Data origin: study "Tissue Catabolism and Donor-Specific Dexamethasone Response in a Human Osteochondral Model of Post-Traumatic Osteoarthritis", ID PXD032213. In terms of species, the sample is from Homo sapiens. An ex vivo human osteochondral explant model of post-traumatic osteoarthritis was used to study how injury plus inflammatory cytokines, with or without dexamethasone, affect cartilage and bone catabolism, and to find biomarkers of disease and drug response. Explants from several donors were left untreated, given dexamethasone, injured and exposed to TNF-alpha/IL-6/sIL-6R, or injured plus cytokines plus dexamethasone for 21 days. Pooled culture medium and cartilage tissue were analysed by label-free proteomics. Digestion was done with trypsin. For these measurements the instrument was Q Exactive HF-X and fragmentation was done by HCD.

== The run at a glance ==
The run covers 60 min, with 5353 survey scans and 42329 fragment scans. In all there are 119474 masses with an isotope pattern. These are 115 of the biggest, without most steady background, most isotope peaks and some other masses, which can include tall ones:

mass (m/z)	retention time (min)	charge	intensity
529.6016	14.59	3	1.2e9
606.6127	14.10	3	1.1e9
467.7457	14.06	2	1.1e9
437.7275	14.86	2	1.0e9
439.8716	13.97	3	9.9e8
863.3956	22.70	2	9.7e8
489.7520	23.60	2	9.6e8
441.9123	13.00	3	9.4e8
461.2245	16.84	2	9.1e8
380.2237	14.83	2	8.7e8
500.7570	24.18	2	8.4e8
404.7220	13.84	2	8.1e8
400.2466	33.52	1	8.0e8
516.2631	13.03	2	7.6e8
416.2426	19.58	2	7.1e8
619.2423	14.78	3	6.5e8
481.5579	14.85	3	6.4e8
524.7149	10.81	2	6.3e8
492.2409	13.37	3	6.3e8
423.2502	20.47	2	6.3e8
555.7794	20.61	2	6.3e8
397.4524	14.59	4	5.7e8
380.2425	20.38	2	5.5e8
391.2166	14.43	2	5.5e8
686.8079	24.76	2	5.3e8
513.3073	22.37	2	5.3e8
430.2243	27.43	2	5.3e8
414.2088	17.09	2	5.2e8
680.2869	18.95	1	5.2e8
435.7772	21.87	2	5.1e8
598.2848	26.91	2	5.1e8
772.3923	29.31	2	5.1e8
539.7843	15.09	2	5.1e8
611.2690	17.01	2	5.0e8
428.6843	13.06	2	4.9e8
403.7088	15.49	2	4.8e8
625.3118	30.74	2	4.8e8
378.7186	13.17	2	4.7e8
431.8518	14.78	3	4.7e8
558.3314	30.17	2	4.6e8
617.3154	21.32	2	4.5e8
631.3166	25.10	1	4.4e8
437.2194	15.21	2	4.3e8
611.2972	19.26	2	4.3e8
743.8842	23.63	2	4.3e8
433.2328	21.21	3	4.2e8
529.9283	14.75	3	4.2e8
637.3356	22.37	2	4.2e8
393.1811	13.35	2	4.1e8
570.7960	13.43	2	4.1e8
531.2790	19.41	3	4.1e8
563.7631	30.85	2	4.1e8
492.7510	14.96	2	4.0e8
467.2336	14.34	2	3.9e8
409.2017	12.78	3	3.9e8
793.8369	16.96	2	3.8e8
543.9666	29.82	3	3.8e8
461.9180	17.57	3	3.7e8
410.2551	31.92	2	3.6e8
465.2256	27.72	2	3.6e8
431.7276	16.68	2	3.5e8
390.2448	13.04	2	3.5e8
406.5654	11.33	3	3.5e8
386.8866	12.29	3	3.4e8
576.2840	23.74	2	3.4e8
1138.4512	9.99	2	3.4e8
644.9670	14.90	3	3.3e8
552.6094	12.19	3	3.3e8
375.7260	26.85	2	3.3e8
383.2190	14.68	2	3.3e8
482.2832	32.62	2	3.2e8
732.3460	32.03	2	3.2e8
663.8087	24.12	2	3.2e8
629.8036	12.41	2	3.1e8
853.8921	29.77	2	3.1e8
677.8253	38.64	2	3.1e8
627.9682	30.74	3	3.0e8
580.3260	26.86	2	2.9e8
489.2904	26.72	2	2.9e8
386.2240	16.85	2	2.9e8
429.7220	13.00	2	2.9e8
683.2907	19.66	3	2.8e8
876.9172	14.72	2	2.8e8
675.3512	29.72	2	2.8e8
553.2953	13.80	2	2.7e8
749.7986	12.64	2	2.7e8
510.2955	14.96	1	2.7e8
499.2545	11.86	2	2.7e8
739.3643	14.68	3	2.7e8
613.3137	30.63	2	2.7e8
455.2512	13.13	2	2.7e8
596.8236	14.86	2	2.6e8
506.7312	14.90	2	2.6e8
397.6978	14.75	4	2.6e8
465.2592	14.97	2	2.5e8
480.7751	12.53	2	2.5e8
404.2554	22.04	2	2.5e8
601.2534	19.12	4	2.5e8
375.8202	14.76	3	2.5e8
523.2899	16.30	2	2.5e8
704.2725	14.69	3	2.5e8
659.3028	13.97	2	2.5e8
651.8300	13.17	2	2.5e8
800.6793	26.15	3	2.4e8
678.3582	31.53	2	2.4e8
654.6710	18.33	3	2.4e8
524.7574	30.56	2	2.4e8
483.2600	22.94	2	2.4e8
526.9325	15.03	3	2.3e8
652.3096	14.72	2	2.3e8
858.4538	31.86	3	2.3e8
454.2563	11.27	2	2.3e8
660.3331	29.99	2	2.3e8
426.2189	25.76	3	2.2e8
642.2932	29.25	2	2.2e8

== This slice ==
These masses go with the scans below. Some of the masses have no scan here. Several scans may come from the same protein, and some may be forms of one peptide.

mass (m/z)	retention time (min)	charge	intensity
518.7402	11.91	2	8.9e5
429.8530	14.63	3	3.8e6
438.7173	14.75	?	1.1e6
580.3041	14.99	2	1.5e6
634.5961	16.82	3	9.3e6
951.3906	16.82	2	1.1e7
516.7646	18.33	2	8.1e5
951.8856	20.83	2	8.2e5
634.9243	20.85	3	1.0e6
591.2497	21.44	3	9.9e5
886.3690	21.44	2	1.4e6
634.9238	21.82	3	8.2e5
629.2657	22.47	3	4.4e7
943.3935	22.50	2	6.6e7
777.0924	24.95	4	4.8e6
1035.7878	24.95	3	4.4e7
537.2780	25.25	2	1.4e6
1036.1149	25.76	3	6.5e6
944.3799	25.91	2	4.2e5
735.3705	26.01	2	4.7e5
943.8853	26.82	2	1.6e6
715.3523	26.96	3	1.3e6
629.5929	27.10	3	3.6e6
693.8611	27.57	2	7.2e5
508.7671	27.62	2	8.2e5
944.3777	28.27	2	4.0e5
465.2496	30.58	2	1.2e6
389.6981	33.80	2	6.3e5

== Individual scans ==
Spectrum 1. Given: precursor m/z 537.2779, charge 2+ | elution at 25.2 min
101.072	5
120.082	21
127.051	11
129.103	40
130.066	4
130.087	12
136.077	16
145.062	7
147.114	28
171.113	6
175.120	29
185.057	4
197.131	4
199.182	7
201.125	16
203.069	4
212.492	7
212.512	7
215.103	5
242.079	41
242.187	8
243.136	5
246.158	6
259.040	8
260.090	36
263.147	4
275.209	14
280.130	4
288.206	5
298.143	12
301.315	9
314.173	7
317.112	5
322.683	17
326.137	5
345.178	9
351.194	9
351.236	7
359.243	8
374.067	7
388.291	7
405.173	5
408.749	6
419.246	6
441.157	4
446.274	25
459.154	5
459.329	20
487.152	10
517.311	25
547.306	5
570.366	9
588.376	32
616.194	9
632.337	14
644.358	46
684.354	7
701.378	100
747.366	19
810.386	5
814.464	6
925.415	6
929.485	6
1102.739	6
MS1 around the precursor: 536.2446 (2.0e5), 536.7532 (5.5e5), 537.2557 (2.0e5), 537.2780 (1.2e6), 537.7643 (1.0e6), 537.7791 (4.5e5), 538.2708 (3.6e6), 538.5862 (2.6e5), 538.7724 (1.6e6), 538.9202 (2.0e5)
Annotated peaks:
  701.378 y6
  644.358 y5
  242.079 b3-18
  260.090 b3
  175.120 y1
  322.683 y5^2
  127.051 b2-18
  351.194 y6^2
  145.062 b2
  314.173 y5-17^2
  684.354 y6-17
  419.246 y3
  814.464 y7
  929.485 y8
  171.113 internal-LG
  547.306 y4
  288.206 y2
  101.072 imm(Q)
  185.057 internal-SD-18
  203.069 internal-SD
Proposed sequence: GSDLGPQMLR (very high, 99%)
From: Cartilage oligomeric matrix protein (COMP, P49747)

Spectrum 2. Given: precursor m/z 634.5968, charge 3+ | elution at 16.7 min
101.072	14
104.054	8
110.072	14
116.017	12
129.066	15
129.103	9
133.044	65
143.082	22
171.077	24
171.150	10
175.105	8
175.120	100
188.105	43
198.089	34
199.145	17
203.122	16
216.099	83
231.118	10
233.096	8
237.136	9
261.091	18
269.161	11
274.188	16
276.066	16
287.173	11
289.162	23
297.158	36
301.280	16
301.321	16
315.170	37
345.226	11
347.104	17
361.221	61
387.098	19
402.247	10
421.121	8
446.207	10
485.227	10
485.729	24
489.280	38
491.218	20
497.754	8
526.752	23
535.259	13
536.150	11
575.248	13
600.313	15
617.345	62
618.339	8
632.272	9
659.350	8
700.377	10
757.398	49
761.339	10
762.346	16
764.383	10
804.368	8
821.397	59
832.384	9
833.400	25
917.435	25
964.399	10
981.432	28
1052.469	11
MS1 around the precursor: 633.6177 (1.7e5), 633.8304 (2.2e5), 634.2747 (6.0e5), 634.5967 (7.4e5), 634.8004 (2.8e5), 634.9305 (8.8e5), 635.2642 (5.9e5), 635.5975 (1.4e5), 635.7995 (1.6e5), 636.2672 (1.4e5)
Annotated peaks:
  175.120 y1
  216.099 b2
  133.044 imm(C(cam))
  617.345 y5
  361.221 y3
  821.397 y7
  757.398 y7-64
  188.105 a2
  489.280 y4
  315.170 b3
  297.158 b3-18
  198.089 b2-18
  981.432 y8
  917.435 y8-64
  491.218 y8^2
  261.091 internal-ME
  347.104 internal-C[Carbamidomethyl]DA
  276.066 internal-C[Carbamidomethyl]D
  203.122 internal-VM-28
  274.188 y2
  600.313 y5-17
  101.072 imm(Q)
  575.248 b5
  287.173 a3
  1052.469 y9
  536.150 internal-MEC[Carbamidomethyl]D
  446.207 b4
  700.377 y6-64
  231.118 internal-VM
  764.383 y6
  964.399 y8-17
  421.121 internal-MEC[Carbamidomethyl]
  233.096 internal-ME-28
  104.054 imm(M)
  804.368 y7-17
Proposed sequence: NTVMEC[Carbamidomethyl]DAC[Carbamidomethyl]GM[Oxidation]QQSVR (very high, 99%)
From: Cartilage oligomeric matrix protein (COMP, P49747)

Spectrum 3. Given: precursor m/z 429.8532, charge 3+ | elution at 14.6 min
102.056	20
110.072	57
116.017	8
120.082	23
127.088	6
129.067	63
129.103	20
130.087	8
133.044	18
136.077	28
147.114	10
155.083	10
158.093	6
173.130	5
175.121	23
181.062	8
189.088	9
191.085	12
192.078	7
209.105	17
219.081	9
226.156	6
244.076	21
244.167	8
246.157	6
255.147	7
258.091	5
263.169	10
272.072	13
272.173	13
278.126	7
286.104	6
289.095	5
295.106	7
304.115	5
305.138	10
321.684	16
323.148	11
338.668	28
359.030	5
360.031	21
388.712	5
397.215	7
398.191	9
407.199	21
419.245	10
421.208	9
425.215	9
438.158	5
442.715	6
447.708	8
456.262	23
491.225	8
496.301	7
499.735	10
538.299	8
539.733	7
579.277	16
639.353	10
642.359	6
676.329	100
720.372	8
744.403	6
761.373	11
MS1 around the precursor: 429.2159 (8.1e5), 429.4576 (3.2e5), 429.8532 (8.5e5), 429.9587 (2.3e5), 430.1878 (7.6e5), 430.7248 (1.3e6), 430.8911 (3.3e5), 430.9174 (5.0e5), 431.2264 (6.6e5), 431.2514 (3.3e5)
Annotated peaks:
  676.329 y5
  110.072 imm(H)
  338.668 y5^2
  120.082 imm(F)
  175.121 y1
  407.199 y6^2
  102.056 a1
  133.044 imm(C(cam))
  209.105 internal-AH
  579.277 y4
  272.173 y2
  272.072 b2-18
  323.148 internal-NAH
  499.735 y8^2
  419.245 y3
  491.225 y8-17^2
  255.147 y2-17
  158.093 y1-17
  442.715 y7^2
  258.091 internal-PC[Carbamidomethyl]
Proposed sequence: EC[Carbamidomethyl]NAHPC[Carbamidomethyl]FPR (very high, 99%)
From: Cartilage oligomeric matrix protein (COMP, P49747)

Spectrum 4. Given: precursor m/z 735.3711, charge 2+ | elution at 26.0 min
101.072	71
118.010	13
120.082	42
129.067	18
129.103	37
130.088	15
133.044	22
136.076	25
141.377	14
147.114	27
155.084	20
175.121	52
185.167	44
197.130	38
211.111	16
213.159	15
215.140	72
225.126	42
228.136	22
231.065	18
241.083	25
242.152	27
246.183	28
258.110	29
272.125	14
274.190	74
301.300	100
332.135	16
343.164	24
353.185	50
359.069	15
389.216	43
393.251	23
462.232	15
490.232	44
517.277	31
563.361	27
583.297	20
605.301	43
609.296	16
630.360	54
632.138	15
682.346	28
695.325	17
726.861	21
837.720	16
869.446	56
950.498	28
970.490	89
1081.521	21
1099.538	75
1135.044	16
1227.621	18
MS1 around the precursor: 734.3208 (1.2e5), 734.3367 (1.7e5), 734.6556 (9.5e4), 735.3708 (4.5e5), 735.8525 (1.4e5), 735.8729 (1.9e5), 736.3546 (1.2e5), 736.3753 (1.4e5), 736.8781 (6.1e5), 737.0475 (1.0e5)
Annotated peaks:
  970.490 y9
  1099.538 y10
  274.190 y2
  215.140 a2
  101.072 imm(Q)
  869.446 y8
  630.360 y5
  175.121 y1
  353.185 b3-18
  389.216 y3
  605.301 y11-18^2
  225.126 b2-18
  517.277 y4
  258.110 internal-QE
  242.152 internal-LQ
  343.164 internal-QDV
  1081.521 b10
  726.861 parent-17^2
Proposed sequence: ELQETN[Ammonia-loss]AALQDVR (moderate, 70%) / other (very low, 30%)
From: Cartilage oligomeric matrix protein (COMP, P49747), if the peptide is right

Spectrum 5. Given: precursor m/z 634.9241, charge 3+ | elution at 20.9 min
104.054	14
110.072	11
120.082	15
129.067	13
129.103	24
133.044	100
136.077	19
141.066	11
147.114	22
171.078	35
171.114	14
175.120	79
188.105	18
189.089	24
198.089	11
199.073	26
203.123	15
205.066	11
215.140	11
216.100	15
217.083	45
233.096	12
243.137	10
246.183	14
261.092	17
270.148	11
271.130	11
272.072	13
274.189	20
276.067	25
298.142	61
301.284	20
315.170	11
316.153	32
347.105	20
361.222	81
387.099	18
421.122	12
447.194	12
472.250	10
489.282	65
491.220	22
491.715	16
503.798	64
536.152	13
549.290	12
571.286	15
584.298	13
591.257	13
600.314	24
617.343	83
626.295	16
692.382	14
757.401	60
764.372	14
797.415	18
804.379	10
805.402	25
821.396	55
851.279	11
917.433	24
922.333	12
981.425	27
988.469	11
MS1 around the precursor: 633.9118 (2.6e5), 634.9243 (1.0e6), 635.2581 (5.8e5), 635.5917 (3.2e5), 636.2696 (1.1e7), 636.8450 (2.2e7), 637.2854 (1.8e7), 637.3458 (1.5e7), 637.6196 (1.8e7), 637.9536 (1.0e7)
Relative to scan 2, the neutral mass is about 0.98 Da heavier. Shared peaks include that scan's y2, y3, y4, y5, y6, y7, y8 and y8^2. Shifted by that mass: scan 2's b2 to 217.083, b3 to 316.153, b4 to 447.194.
Annotated peaks:
  133.044 imm(C(cam))
  617.343 y5
  361.222 y3
  175.120 y1
  489.282 y4
  298.142 b3-18
  757.401 y7-64
  821.396 y7
  217.083 b2
  316.153 b3
  981.425 y8
  199.073 b2-18
  276.067 internal-C[Carbamidomethyl]D
  600.314 y5-17
  189.089 a2
  917.433 y8-64
  491.220 y8^2
  347.105 internal-C[Carbamidomethyl]DA
  274.189 y2
  188.105 internal-QS-28
  261.092 internal-ME
  216.100 internal-QS
  764.372 y6
  104.054 imm(M)
  536.152 internal-MEC[Carbamidomethyl]D
  447.194 b4
  421.122 internal-MEC[Carbamidomethyl]
  922.333 b8
  233.096 internal-ME-28
  205.066 internal-GM[Oxidation]
  988.469 y9-64
  315.170 internal-QSV
  198.089 internal-QS-18
  804.379 y7-17
  472.250 y4-17
Proposed sequence: N[Deamidated]TVMEC[Carbamidomethyl]DAC[Carbamidomethyl]GM[Oxidation]QQSVR (high, 95%)
From: Cartilage oligomeric matrix protein (COMP, P49747)

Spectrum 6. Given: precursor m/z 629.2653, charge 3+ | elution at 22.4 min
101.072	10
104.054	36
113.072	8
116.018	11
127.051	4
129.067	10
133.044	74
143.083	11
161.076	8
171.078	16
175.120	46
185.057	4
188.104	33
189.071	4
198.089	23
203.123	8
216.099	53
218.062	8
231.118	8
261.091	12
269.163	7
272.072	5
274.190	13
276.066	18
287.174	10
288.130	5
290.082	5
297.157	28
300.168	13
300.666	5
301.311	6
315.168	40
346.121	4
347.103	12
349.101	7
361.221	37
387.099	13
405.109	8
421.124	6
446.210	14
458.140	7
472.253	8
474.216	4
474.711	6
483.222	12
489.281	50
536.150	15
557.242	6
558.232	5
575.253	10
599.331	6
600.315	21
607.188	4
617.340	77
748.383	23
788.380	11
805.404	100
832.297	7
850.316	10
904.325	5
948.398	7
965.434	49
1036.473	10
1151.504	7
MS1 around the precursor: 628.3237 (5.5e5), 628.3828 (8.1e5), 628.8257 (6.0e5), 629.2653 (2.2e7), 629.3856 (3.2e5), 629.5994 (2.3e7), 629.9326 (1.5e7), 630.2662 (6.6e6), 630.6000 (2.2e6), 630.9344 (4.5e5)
Compared with scan 2, this peptide measures about 15.99 Da lighter. Recurring here: that scan's b3, b4, b5, y1, y2, y3, y4 and y5. Moved by the same mass, divided by the ion's charge: that scan's y6 to 748.383, y7 to 805.404, y8 to 965.434, y8^2 to 483.222, y9 to 1036.473.
Annotated peaks:
  805.404 y7
  617.340 y5
  133.044 imm(C(cam))
  216.099 b2
  489.281 y4
  965.434 y8
  175.120 y1
  315.168 b3
  361.221 y3
  104.054 imm(M)
  188.104 a2
  297.157 b3-18
  748.383 y6
  198.089 b2-18
  600.315 y5-17
  276.066 internal-C[Carbamidomethyl]D
  536.150 internal-MEC[Carbamidomethyl]D
  446.210 b4
  300.168 y5-18^2
  274.190 y2
  387.099 internal-EC[Carbamidomethyl]D-18
  347.103 internal-C[Carbamidomethyl]DA
  261.091 internal-ME
  483.222 y8^2
  788.380 y7-17
  575.253 b5
  850.316 b7
  1036.473 y9
  101.072 imm(Q)
  287.174 a3
  405.109 internal-EC[Carbamidomethyl]D
  161.076 internal-GM-28
  472.253 y4-17
  218.062 internal-C[Carbamidomethyl]G
  203.123 internal-VM-28
  231.118 internal-VM
  1151.504 y10
  349.101 internal-C[Carbamidomethyl]GM
  832.297 b7-18
  599.331 y5-18
  557.242 b5-18
  421.124 internal-MEC[Carbamidomethyl]
  474.711 y8-17^2
  272.072 internal-EC[Carbamidomethyl]-18
  904.325 b8-17
  558.232 b5-17
  290.082 internal-EC[Carbamidomethyl]
  189.071 internal-GM
  474.216 y8-18^2
Proposed sequence: NTVMEC[Carbamidomethyl]DAC[Carbamidomethyl]GMQQSVR (very high, 99%)
From: Cartilage oligomeric matrix protein (COMP, P49747)

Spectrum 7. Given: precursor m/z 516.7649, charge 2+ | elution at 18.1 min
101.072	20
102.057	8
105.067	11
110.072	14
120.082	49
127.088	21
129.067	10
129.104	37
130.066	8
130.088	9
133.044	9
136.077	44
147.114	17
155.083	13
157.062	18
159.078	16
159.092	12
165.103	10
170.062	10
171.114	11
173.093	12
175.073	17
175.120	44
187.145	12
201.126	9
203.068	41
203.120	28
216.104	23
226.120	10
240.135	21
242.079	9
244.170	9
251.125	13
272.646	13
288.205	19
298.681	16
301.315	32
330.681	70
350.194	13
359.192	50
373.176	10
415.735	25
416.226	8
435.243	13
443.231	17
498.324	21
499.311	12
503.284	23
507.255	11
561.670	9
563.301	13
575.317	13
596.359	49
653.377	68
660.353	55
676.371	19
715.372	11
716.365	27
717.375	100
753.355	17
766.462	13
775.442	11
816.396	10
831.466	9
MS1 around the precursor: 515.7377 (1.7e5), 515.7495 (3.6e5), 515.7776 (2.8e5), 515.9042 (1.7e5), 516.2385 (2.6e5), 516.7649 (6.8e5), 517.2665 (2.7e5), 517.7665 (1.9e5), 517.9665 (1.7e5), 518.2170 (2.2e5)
Compared with scan 1, this peptide measures about 41.03 Da lighter. Shared peaks include that scan's y1 and y2. Shifted by that mass, divided by the ion's charge: that scan's y6 to 660.353 (y5 here), y6^2 to 330.681 (y5^2 here).
Annotated peaks:
  717.375 y6
  330.681 y5^2
  653.377 y6-64
  660.353 y5
  359.192 y6^2
  596.359 y5-64
  175.120 y1
  203.068 b2
  415.735 y7^2
  101.072 imm(Q)
  288.205 y2
  175.073 a2
  298.681 y5-64^2
  563.301 y4
  766.462 y7-64
  435.243 y3
  373.176 b4
Proposed sequence: SDLGPQM[Oxidation]LR (very high, 98%)
From: Cartilage oligomeric matrix protein (COMP, P49747)

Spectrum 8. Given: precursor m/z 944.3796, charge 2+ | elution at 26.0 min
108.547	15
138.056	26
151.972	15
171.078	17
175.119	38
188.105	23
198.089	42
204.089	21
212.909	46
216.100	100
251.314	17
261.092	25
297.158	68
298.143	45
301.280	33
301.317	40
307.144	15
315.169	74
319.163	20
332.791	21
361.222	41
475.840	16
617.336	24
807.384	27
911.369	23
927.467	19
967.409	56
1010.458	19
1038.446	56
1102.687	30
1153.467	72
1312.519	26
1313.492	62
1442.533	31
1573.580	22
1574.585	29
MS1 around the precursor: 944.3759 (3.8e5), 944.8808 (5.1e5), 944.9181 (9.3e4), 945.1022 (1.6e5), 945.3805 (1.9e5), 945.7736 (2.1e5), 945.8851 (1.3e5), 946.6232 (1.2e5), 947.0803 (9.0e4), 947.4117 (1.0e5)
Compared with scan 6, this peptide measures about 1.97 Da heavier. Shared peaks include scan 6's b2, b3, y1 and y3. Moved by the same mass: that scan's y7 to 807.384, y8 to 967.409, y9 to 1038.446, y10 to 1153.467.
Annotated peaks:
  216.100 b2
  315.169 b3
  1153.467 y10
  297.158 b3-18
  1313.492 y11
  967.409 y8
  1038.446 y9
  298.143 b3-17
  198.089 b2-18
  361.222 y3
  175.119 y1
  1442.533 y12
  1574.585 y13 iso1
  807.384 y7
  261.092 internal-ME
  188.105 a2
  1573.580 y13
Proposed sequence: NTVMEC[Carbamidomethyl]DAC[Carbamidomethyl]GMQ[Deamidated]Q[Deamidated]SVR (high, 90%)
From: Cartilage oligomeric matrix protein (COMP, P49747)

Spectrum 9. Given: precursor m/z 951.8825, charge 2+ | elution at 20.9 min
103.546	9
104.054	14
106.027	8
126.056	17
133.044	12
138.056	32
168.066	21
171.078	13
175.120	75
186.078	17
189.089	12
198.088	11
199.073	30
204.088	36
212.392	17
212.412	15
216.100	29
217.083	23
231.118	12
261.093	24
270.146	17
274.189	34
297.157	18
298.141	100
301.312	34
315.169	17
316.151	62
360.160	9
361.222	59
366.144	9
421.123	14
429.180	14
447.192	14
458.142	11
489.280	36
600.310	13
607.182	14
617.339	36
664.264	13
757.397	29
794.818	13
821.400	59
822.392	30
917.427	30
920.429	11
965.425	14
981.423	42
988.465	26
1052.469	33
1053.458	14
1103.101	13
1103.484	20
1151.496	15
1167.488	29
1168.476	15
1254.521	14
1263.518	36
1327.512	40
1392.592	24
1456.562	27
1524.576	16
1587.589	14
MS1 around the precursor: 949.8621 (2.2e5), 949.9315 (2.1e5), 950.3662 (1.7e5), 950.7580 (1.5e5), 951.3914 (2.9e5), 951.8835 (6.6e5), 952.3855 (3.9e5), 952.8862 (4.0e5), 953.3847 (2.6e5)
Same neutral mass as scan 5, at another charge and at about the same time. Shared peaks include scan 5's b4, y1, y2, y3, y4, y5, y7 and y8.
Annotated peaks:
  298.141 b3-18
  175.120 y1
  316.151 b3
  361.222 y3
  821.400 y7
  981.423 y8
  1327.512 y11
  617.339 y5
  1263.518 y11-64
  489.280 y4
  274.189 y2
  1052.469 y9
  917.427 y8-64
  199.073 b2-18
  757.397 y7-64
  216.100 internal-QS
  1167.488 y10
  1456.562 y12
  988.465 y9-64
  261.093 internal-ME
  217.083 b2
  297.157 internal-QSV-18
  315.169 internal-QSV
  447.192 b4
  421.123 internal-MEC[Carbamidomethyl]
  429.180 b4-18
  1587.589 y13
  104.054 imm(M)
  664.264 y11^2
  600.310 y5-17
  231.118 internal-VM
  189.089 a2
  133.044 imm(C(cam))
  198.088 internal-QS-18
  360.160 internal-VME
Proposed sequence: N[Deamidated]TVMEC[Carbamidomethyl]DAC[Carbamidomethyl]GM[Oxidation]QQSVR (very high, 98%)
From: Cartilage oligomeric matrix protein (COMP, P49747)

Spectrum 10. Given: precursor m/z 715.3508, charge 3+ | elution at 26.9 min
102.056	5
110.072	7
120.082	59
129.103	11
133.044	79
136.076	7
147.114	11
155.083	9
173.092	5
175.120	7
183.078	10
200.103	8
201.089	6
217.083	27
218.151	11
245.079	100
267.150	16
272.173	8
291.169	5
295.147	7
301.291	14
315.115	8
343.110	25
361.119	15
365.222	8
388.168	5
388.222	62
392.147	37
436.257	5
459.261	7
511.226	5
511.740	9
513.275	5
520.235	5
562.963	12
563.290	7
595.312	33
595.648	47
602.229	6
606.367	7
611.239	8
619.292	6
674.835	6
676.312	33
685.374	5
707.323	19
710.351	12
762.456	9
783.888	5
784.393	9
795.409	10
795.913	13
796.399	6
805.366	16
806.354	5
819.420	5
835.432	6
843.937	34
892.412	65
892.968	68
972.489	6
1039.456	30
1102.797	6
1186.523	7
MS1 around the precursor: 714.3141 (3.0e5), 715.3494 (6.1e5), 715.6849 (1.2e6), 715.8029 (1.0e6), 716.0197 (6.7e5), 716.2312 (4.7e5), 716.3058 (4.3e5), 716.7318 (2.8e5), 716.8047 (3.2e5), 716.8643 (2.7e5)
Annotated peaks:
  133.044 imm(C(cam))
  120.082 imm(F)
  595.648 y18^3 iso1
  843.937 y17^2
  595.312 y18^3
  343.110 b3-18
  361.119 b3
  795.913 y16^2 iso1
  129.103 y1-18
  147.114 y1
  218.151 y2
  795.409 y16^2
  183.078 b2-18
  762.456 y8
  365.222 y3
  136.076 imm(Y)
  606.367 y6
  110.072 imm(H)
  201.089 b2
  835.432 y17-17^2
  972.489 y19^2
  685.374 y14^2
  173.092 a2
  436.257 y4
  102.056 a1
Proposed sequence: EAC[Carbamidomethyl]PPGYSGPTHQGVGLAFAK (very high, 99%)
From: Cartilage oligomeric matrix protein (COMP, P49747)

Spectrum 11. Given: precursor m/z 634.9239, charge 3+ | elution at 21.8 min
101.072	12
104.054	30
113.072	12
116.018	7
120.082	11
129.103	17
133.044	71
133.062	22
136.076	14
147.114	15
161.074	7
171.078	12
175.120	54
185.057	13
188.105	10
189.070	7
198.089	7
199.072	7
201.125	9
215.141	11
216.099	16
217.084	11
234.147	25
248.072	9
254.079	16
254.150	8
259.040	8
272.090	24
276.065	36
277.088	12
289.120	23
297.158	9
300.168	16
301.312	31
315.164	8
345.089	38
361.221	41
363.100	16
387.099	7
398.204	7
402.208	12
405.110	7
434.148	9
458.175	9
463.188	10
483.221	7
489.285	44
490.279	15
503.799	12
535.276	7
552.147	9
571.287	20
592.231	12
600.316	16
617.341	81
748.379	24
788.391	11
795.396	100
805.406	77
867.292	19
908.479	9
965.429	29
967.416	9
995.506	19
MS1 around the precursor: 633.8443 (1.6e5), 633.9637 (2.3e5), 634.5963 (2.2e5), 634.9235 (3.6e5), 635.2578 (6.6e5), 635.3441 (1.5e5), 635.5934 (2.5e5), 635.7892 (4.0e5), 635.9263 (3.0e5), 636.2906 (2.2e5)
Same neutral mass as scan 9, at another charge. A modification may sit on another residue here, which would move the fragments between the two sites. The peaks in common include that scan's b2, y1, y3, y4 and y5.
Annotated peaks:
  617.341 y5
  805.406 y7
  133.044 imm(C(cam))
  175.120 y1
  489.285 y4
  361.221 y3
  104.054 imm(M)
  965.429 y8
  748.379 y6
  867.292 b7
  300.168 y5-18^2
  600.316 y5-17
  592.231 b5
  101.072 imm(Q)
  217.084 b2
  463.188 b4
  552.147 internal-M[Oxidation]EC[Carbamidomethyl]D
  387.099 internal-EC[Carbamidomethyl]D-18
  405.110 internal-EC[Carbamidomethyl]D
  483.221 y8^2
  199.072 b2-18
Proposed sequence: N[Deamidated]TVM[Oxidation]EC[Carbamidomethyl]DAC[Carbamidomethyl]GMQQSVR (low, 55%) / other (low, 45%)
From: Cartilage oligomeric matrix protein (COMP, P49747), if the peptide is right

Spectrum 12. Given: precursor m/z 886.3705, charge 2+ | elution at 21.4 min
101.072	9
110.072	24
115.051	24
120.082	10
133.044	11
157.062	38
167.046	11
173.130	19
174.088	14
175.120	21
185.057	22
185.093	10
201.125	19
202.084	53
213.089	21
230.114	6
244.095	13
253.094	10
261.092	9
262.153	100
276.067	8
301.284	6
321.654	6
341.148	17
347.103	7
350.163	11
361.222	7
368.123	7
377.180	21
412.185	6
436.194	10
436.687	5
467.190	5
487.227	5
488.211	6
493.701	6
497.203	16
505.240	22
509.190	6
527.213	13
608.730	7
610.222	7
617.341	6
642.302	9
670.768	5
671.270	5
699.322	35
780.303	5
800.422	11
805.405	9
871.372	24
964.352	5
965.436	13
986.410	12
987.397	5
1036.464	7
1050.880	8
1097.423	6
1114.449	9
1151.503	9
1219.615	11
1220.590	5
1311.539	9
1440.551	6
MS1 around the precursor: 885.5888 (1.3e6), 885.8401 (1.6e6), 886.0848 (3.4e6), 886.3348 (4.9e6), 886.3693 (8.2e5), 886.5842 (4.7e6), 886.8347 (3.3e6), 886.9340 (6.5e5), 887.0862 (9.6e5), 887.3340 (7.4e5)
Against scan 6, this peptide measures about 114.05 Da lighter. The peaks in common include scan 6's y1, y3, y5, y7, y8, y9 and y10. Moved by the same mass: that scan's b3 to 201.125 (b2 here).
Annotated peaks:
  175.120 y1
  173.130 a2
  201.125 b2
  965.436 y8
  133.044 imm(C(cam))
  1311.539 y11
  805.405 y7
  101.072 imm(Q)
  1151.503 y10
  1036.464 y9
  361.222 y3
  617.341 y5
Proposed sequence: TVMEC[Carbamidomethyl]DAC[Carbamidomethyl]GMQQSVR (high, 90%)
From: Cartilage oligomeric matrix protein (COMP, P49747)

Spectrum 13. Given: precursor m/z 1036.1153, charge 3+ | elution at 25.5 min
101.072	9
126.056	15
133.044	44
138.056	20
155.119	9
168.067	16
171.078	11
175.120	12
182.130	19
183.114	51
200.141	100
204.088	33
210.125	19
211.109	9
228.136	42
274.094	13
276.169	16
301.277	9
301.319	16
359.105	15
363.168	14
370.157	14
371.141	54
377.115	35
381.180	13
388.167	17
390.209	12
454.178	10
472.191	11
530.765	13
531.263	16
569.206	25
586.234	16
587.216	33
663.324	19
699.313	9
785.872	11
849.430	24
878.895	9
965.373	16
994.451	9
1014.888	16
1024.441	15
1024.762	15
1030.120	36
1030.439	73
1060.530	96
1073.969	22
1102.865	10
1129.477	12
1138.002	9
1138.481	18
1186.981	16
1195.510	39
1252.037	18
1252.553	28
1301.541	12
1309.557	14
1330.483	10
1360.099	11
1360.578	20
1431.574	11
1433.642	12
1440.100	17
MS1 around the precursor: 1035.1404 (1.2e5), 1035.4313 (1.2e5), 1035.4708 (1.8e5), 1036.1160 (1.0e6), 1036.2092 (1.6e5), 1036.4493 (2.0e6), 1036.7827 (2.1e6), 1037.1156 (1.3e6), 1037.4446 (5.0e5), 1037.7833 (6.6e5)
Annotated peaks:
  200.141 a2
  1060.530 y9
  1030.439 parent-17^3
  371.141 b3-17
  133.044 imm(C(cam))
  228.136 b2
  1195.510 y20^2
  1030.120 parent-18^3
  377.115 internal-C[Carbamidomethyl]TD
  587.216 b5-17
  849.430 y7
  1073.969 y18^2
  210.125 b2-18
  663.324 y5
  1252.037 y21^2
  1138.481 y19^2
  1440.100 y24^2
  388.167 b3
  1186.981 y20-17^2
  1014.888 b17-18^2
  531.263 y9^2 iso1
  586.234 b5-18
  276.169 y2
  965.373 b16-18^2
  359.105 internal-C[Carbamidomethyl]TD-18
  1309.557 y22^2
  370.157 b3-18
  530.765 y9^2
  1129.477 y19-18^2
  390.209 y3
  175.120 y1
  1433.642 y12
  1431.574 y24-17^2
  1360.099 y23^2
  785.872 y13^2
  472.191 b4-17
  699.313 b6-18
  878.895 y15^2
  211.109 b2-17
  101.072 a1
Proposed sequence: QVC[Carbamidomethyl]TDINEC[Carbamidomethyl]ETGQ[Deamidated]HNC[Carbamidomethyl]VPNSVC[Carbamidomethyl]INTR (moderate, 70%) / QVC[Carbamidomethyl]TDINEC[Carbamidomethyl]ETGQHN[Deamidated]C[Carbamidomethyl]VPNSVC[Carbamidomethyl]INTR (very low, 25%)
The fragments leave the site open.
From: Cartilage oligomeric matrix protein (COMP, P49747)

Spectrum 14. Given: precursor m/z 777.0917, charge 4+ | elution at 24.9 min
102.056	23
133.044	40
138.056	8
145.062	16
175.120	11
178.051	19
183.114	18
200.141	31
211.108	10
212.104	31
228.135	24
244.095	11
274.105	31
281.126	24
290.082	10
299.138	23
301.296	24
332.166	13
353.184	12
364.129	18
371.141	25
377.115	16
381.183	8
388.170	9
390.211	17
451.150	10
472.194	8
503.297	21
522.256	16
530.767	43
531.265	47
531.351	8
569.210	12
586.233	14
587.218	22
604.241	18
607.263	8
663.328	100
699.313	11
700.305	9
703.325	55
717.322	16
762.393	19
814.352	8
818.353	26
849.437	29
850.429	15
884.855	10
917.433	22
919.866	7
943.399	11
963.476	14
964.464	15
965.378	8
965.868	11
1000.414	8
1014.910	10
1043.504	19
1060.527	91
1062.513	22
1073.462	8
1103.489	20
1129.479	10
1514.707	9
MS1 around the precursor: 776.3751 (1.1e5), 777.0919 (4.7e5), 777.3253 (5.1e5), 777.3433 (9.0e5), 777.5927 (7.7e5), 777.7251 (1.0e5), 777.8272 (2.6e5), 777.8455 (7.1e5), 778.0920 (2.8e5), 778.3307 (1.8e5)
Annotated peaks:
  663.328 y5
  1060.527 y9
  531.265 y9^2 iso1
  530.767 y9^2
  133.044 imm(C(cam))
  212.104 internal-PN
  200.141 a2
  849.437 y7
  371.141 b3-17
  228.135 b2
  281.126 internal-PNS-18
  102.056 imm(E)
  299.138 internal-PNS
  587.218 b5-17
  503.297 y4
  762.393 y6
  1043.504 y9-17
  604.241 b5
  390.211 y3
  377.115 internal-C[Carbamidomethyl]TD
  522.256 y9-17^2
  717.322 b6
  586.233 b5-18
  963.476 y8
  332.166 y5^2
  244.095 internal-NE
  699.313 b6-18
  175.120 y1
  943.399 b8-17
  884.855 b15-18^2
  1129.479 y19-17^2
  211.108 b2-17
  1014.910 b17-17^2
  290.082 internal-EC[Carbamidomethyl]
  700.305 b6-17
  388.170 b3
  1073.462 y18^2
  965.378 b16-17^2
  814.352 b7-17
  472.194 b4-17
Proposed sequence: QVC[Carbamidomethyl]TDINEC[Carbamidomethyl]ETGQHNC[Carbamidomethyl]VPNSVC[Carbamidomethyl]INTR (very high, 99%)
From: Cartilage oligomeric matrix protein (COMP, P49747)

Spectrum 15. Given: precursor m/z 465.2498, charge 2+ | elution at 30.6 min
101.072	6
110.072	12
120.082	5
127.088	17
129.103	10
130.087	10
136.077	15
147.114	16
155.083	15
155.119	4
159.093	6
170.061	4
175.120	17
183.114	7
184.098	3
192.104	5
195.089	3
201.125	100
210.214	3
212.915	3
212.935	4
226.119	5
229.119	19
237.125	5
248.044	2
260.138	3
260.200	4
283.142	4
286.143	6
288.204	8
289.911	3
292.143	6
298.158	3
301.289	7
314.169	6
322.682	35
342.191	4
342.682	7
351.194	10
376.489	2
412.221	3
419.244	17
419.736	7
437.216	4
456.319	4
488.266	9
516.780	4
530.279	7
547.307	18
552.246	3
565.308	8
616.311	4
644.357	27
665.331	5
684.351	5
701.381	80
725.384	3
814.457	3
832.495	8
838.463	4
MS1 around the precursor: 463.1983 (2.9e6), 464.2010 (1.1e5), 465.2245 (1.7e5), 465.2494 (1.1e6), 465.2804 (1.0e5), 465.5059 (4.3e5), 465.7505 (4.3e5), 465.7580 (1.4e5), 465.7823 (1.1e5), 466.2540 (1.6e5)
Relative to scan 1, this peptide measures about 144.06 Da lighter. The peaks in common include scan 1's y2, y3, y4, y5, y5^2, y6, y6^2 and y7.
Annotated peaks:
  201.125 a2
  701.381 y6
  322.682 y5^2
  644.357 y5
  229.119 b2
  547.307 y4
  419.244 y3
  175.120 y1
  127.088 internal-GP-28
  155.083 internal-GP
  351.194 y6^2
  288.204 y2
  530.279 y4-17
  342.682 y6-17^2
  101.072 imm(Q)
  286.143 b3
  314.169 y5-17^2
  226.119 internal-PQ
  684.351 y6-17
  283.142 internal-GPQ
  814.457 y7
Proposed sequence: DLGPQMLR (very high, 99%)
From: Cartilage oligomeric matrix protein (COMP, P49747)

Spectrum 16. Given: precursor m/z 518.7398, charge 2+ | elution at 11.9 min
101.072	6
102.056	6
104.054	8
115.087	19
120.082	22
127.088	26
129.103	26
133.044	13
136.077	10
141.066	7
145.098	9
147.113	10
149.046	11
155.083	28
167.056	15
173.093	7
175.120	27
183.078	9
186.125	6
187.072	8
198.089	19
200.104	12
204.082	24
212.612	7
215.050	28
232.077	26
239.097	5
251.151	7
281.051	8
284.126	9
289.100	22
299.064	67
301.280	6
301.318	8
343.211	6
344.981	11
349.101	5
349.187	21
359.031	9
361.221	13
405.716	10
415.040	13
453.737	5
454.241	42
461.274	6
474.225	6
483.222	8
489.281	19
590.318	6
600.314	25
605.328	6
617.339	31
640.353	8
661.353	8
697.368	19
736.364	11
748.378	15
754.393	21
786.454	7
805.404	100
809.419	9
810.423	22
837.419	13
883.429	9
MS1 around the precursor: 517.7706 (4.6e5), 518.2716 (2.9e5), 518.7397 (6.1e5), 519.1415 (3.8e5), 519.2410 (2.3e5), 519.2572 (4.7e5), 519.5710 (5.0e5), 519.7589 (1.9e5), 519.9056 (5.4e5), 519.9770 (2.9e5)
Compared with scan 12, this peptide measures about 735.26 Da lighter. Shared peaks include scan 12's y1, y3, y5 and y7.
Annotated peaks:
  805.404 y7
  617.339 y5
  175.120 y1
  232.077 b2
  600.314 y5-17
  204.082 a2
  289.100 b3
  489.281 y4
  748.378 y6
  361.221 y3
  133.044 imm(C(cam))
  483.222 y8^2
  104.054 imm(M)
  101.072 imm(Q)
  343.211 y3-18
  349.101 internal-C[Carbamidomethyl]GM
Proposed sequence: AC[Carbamidomethyl]GMQQSVR (very high, 99%)
From: Cartilage oligomeric matrix protein (COMP, P49747)

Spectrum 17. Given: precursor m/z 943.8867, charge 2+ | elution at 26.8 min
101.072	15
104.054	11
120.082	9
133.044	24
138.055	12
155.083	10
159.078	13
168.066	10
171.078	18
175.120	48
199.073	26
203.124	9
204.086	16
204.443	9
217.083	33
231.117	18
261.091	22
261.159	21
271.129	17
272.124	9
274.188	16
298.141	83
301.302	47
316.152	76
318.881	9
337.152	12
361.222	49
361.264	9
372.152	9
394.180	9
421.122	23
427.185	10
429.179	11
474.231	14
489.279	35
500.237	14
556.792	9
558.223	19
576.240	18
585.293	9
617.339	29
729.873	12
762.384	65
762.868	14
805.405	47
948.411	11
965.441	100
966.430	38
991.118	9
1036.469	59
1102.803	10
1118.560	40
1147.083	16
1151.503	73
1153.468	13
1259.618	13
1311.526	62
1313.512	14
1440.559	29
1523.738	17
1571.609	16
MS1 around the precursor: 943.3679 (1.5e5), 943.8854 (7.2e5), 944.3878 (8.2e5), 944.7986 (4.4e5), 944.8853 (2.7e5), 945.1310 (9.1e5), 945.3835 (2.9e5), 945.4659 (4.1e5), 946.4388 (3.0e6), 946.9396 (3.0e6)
Relative to scan 6, this peptide measures about 0.98 Da heavier. The peaks in common include that scan's y2, y3, y4, y5, y7, y8, y9 and y10. Shifted by that mass: scan 6's b2 to 217.083, b3 to 316.152, b5 to 576.240.
Annotated peaks:
  965.441 y8
  298.141 b3-18
  316.152 b3
  1151.503 y10
  1311.526 y11
  1036.469 y9
  361.222 y3
  175.120 y1
  805.405 y7
  489.279 y4
  217.083 b2
  617.339 y5
  1440.559 y12
  199.073 b2-18
  133.044 imm(C(cam))
  421.122 internal-MEC[Carbamidomethyl]
  261.091 internal-ME
  558.223 b5-18
  576.240 b5
  231.117 internal-VM
  1571.609 y13
  274.188 y2
  101.072 imm(Q)
  948.411 y8-17
  104.054 imm(M)
  429.179 b4-18
  203.124 internal-VM-28
Proposed sequence: N[Deamidated]TVMEC[Carbamidomethyl]DAC[Carbamidomethyl]GMQQSVR (very high, 99%)
From: Cartilage oligomeric matrix protein (COMP, P49747)

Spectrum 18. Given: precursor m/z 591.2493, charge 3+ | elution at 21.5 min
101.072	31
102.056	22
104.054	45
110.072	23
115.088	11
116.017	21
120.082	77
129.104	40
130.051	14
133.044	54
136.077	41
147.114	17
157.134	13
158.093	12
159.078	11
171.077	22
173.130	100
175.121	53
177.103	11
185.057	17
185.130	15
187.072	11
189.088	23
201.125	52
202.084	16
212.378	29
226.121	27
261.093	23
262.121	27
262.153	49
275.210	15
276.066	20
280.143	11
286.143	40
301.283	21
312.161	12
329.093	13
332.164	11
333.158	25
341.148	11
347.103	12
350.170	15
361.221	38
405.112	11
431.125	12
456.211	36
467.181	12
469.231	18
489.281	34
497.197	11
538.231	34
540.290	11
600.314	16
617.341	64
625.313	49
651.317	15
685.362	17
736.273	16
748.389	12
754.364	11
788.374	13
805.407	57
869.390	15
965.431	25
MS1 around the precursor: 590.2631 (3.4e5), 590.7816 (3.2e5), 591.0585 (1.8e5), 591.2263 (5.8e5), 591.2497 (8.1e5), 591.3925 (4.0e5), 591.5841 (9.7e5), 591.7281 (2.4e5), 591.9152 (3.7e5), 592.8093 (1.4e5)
Same neutral mass as scan 12, at another charge and at about the same time. Shared peaks include that scan's b2, y1, y3, y5, y7 and y8.
Annotated peaks:
  173.130 a2
  617.341 y5
  805.407 y7
  133.044 imm(C(cam))
  175.121 y1
  201.125 b2
  104.054 imm(M)
  361.221 y3
  489.281 y4
  101.072 imm(Q)
  965.431 y8
  102.056 imm(E)
  600.314 y5-17
  736.273 b6
  788.374 y7-17
  158.093 y1-17
  347.103 internal-C[Carbamidomethyl]DA
  748.389 y6
  332.164 b3
  405.112 internal-EC[Carbamidomethyl]D
Proposed sequence: TVMEC[Carbamidomethyl]DAC[Carbamidomethyl]GMQQSVR (very high, 99%)
From: Cartilage oligomeric matrix protein (COMP, P49747)

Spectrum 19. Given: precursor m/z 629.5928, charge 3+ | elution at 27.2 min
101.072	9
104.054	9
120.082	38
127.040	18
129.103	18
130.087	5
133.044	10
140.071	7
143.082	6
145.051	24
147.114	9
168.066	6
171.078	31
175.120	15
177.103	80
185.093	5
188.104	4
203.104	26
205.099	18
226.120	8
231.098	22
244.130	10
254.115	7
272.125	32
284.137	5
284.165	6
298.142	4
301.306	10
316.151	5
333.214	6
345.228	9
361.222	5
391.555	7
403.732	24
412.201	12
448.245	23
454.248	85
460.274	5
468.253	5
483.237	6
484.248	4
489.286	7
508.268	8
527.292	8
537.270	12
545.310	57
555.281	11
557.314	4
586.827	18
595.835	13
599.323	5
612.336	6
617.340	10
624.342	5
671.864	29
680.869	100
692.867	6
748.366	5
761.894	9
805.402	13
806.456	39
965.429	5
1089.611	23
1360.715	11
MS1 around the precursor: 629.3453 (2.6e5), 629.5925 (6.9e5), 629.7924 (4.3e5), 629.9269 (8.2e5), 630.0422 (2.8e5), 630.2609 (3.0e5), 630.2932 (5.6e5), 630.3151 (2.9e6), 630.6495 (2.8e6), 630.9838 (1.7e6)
The same neutral mass as scan 17, in a different charge state and at about the same time. Recurring here: scan 17's b3, y1, y3, y4, y5, y7 and y8.
Annotated peaks:
  175.120 y1
  805.402 y7
  133.044 imm(C(cam))
  617.340 y5
  101.072 imm(Q)
  104.054 imm(M)
  489.286 y4
  361.222 y3
  965.429 y8
  599.323 y5-18
  316.151 b3
  298.142 b3-18
Proposed sequence: N[Deamidated]TVMEC[Carbamidomethyl]DAC[Carbamidomethyl]GMQQSVR (high, 85%) / other (very low, 15%)
From: Cartilage oligomeric matrix protein (COMP, P49747)

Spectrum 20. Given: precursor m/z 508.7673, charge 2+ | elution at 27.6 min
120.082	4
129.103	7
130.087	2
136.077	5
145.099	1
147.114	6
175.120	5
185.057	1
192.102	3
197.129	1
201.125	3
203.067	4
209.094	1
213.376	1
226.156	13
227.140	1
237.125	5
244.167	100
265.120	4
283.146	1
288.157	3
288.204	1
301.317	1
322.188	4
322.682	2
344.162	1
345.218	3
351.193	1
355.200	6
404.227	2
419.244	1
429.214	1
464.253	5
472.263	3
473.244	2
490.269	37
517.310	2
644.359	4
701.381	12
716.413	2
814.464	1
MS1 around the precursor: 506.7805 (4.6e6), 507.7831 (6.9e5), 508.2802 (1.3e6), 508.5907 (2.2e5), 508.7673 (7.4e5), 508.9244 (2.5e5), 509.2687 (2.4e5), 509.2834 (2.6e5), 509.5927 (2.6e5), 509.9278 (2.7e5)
Relative to scan 7, this peptide measures about 16.00 Da lighter. Shared peaks include that scan's b2, y1 and y2. Shifted by that mass, divided by the ion's charge: that scan's y3 to 419.244, y5 to 644.359, y5^2 to 322.682, y6 to 701.381, y6^2 to 351.193.
Annotated peaks:
  701.381 y6
  175.120 y1
  644.359 y5
  203.067 b2
  288.157 a3
  322.682 y5^2
  419.244 y3
  185.057 b2-18
  351.193 y6^2
  288.204 y2
  814.464 y7
Proposed sequence: SDLGPQMLR (high, 90%)
From: Cartilage oligomeric matrix protein (COMP, P49747)

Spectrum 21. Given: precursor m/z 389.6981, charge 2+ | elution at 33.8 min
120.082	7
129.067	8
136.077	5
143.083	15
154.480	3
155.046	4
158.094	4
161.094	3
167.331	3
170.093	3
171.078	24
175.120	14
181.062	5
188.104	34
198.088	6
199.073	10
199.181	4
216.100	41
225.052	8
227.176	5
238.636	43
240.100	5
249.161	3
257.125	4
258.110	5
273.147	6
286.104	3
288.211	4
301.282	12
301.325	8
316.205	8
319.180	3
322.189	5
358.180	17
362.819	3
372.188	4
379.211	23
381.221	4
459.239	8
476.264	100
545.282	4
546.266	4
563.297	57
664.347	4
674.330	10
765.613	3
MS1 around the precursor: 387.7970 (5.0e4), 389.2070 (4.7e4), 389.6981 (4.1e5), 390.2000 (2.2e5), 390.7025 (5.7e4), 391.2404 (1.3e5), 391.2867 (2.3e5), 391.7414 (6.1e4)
Annotated peaks:
  476.264 y4
  563.297 y5
  238.636 y4^2
  216.100 b2
  188.104 a2
  379.211 y3
  175.120 y1
  199.073 b2-17
  459.239 y4-17
  120.082 imm(F)
  198.088 b2-18
  273.147 y5-18^2
  322.189 y2
  546.266 y5-17
  664.347 y6
  158.094 y1-17
  545.282 y5-18
  286.104 b3-17
Proposed sequence: NTSPGFR (very high, 99%)
From: Cartilage oligomeric matrix protein (COMP, P49747)

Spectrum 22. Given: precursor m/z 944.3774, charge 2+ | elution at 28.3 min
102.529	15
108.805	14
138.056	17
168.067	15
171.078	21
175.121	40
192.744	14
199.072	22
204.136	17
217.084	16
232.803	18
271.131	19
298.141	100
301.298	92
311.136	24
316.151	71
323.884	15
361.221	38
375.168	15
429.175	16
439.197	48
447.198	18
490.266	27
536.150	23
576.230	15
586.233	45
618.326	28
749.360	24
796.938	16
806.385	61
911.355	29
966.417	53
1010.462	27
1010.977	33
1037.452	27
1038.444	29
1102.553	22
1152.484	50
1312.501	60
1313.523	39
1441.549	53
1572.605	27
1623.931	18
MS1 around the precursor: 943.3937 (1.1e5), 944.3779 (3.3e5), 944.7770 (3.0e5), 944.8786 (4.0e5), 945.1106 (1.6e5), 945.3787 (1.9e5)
Compared with scan 17, the neutral mass is about 0.98 Da heavier. Shared peaks include scan 17's b2, b3, b5, y1 and y3. Moved by the same mass: that scan's y4 to 490.266, y5 to 618.326, y7 to 806.385, y8 to 966.417, y9 to 1037.452.
Annotated peaks:
  298.141 b3-18
  316.151 b3
  806.385 y7
  1312.501 y11
  966.417 y8
  1441.549 y12
  1152.484 y10
  175.121 y1
  361.221 y3
  618.326 y5
  1037.452 y9
  1572.605 y13
  490.266 y4
  749.360 y6
  536.150 internal-MEC[Carbamidomethyl]D
  199.072 b2-18
  447.198 b4
  217.084 b2
  429.175 b4-18
  576.230 b5
Proposed sequence: N[Deamidated]TVMEC[Carbamidomethyl]DAC[Carbamidomethyl]GMQQ[Deamidated]SVR (high, 95%)
From: Cartilage oligomeric matrix protein (COMP, P49747)

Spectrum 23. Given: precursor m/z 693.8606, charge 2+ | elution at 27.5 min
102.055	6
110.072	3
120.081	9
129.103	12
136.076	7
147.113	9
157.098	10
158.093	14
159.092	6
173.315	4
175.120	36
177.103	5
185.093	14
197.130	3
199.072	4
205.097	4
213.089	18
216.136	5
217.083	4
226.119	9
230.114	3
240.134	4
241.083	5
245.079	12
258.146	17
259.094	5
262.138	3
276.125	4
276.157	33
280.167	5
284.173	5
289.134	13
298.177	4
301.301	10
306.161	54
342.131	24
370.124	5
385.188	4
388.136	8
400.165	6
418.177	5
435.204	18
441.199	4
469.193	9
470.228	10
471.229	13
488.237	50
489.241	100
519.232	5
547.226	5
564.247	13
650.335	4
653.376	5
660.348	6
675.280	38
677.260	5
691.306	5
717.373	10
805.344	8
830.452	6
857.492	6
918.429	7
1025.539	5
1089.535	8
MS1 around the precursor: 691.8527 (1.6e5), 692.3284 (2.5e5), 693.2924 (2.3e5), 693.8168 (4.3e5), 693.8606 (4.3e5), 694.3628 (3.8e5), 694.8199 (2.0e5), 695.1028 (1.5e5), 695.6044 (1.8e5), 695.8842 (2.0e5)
Against scan 7, this peptide measures about 354.19 Da heavier. The peaks in common include that scan's y1, y5 and y6.
Annotated peaks:
  175.120 y1
  185.093 b2
  158.093 y1-17
  157.098 a2
  717.373 y6
  1089.535 y10
  660.348 y5
  830.452 y7
  1025.539 y10-64
  653.376 y6-64
  280.167 b3-18
  298.177 b3
  650.335 y12^2
Proposed sequence: SPLGSDLGPQM[Oxidation]LR (low, 50%) / SPLGSDLGP[Oxidation]QMLR (low, 45%)
The fragments leave the site open.
From: Cartilage oligomeric matrix protein (COMP, P49747)

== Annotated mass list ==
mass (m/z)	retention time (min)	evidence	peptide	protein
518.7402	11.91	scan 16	AC[Carbamidomethyl]GMQQSVR	COMP
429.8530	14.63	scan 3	EC[Carbamidomethyl]NAHPC[Carbamidomethyl]FPR	COMP
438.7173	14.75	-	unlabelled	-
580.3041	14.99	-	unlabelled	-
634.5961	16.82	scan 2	NTVMEC[Carbamidomethyl]DAC[Carbamidomethyl]GM[Oxidation]QQSVR	COMP
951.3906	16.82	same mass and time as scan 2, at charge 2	NTVMEC[Carbamidomethyl]DAC[Carbamidomethyl]GM[Oxidation]QQSVR	COMP
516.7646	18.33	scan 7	SDLGPQM[Oxidation]LR	COMP
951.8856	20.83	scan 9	N[Deamidated]TVMEC[Carbamidomethyl]DAC[Carbamidomethyl]GM[Oxidation]QQSVR	COMP
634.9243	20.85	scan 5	N[Deamidated]TVMEC[Carbamidomethyl]DAC[Carbamidomethyl]GM[Oxidation]QQSVR	COMP
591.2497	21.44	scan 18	TVMEC[Carbamidomethyl]DAC[Carbamidomethyl]GMQQSVR	COMP
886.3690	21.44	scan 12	TVMEC[Carbamidomethyl]DAC[Carbamidomethyl]GMQQSVR	COMP
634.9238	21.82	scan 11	N[Deamidated]TVM[Oxidation]EC[Carbamidomethyl]DAC[Carbamidomethyl]GMQQSVR (uncertain)	COMP, if the peptide is right
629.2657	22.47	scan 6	NTVMEC[Carbamidomethyl]DAC[Carbamidomethyl]GMQQSVR	COMP
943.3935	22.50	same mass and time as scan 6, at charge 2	NTVMEC[Carbamidomethyl]DAC[Carbamidomethyl]GMQQSVR	COMP
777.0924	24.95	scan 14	QVC[Carbamidomethyl]TDINEC[Carbamidomethyl]ETGQHNC[Carbamidomethyl]VPNSVC[Carbamidomethyl]INTR	COMP
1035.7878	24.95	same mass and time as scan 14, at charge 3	QVC[Carbamidomethyl]TDINEC[Carbamidomethyl]ETGQHNC[Carbamidomethyl]VPNSVC[Carbamidomethyl]INTR	COMP
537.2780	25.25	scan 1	GSDLGPQMLR	COMP
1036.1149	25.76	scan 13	QVC[Carbamidomethyl]TDINEC[Carbamidomethyl]ETGQ[Deamidated]HNC[Carbamidomethyl]VPNSVC[Carbamidomethyl]INTR (site uncertain)	COMP
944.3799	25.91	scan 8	NTVMEC[Carbamidomethyl]DAC[Carbamidomethyl]GMQ[Deamidated]Q[Deamidated]SVR	COMP
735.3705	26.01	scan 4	ELQETN[Ammonia-loss]AALQDVR (uncertain)	COMP, if the peptide is right
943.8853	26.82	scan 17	N[Deamidated]TVMEC[Carbamidomethyl]DAC[Carbamidomethyl]GMQQSVR	COMP
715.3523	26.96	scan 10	EAC[Carbamidomethyl]PPGYSGPTHQGVGLAFAK	COMP
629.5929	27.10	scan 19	N[Deamidated]TVMEC[Carbamidomethyl]DAC[Carbamidomethyl]GMQQSVR	COMP
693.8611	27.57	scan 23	SPLGSDLGPQM[Oxidation]LR (site uncertain)	COMP
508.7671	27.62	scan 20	SDLGPQMLR	COMP
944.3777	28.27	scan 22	N[Deamidated]TVMEC[Carbamidomethyl]DAC[Carbamidomethyl]GMQQ[Deamidated]SVR	COMP
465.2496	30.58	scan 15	DLGPQMLR	COMP
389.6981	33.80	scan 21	NTSPGFR	COMP

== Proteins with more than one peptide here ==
- Scans 1, 2, 3, 5, 6, 7, 8, 9, 10, 12, 13, 14, 15, 16, 17, 18, 19, 20, 21, 22 and 23: 11 peptides of Cartilage oligomeric matrix protein (COMP, P49747). These scans cover residues 24-36, 64-79, 130-139, 144-150, 152-172 and 176-201 of its 757 residues. Scans 4 and 11 may belong here too.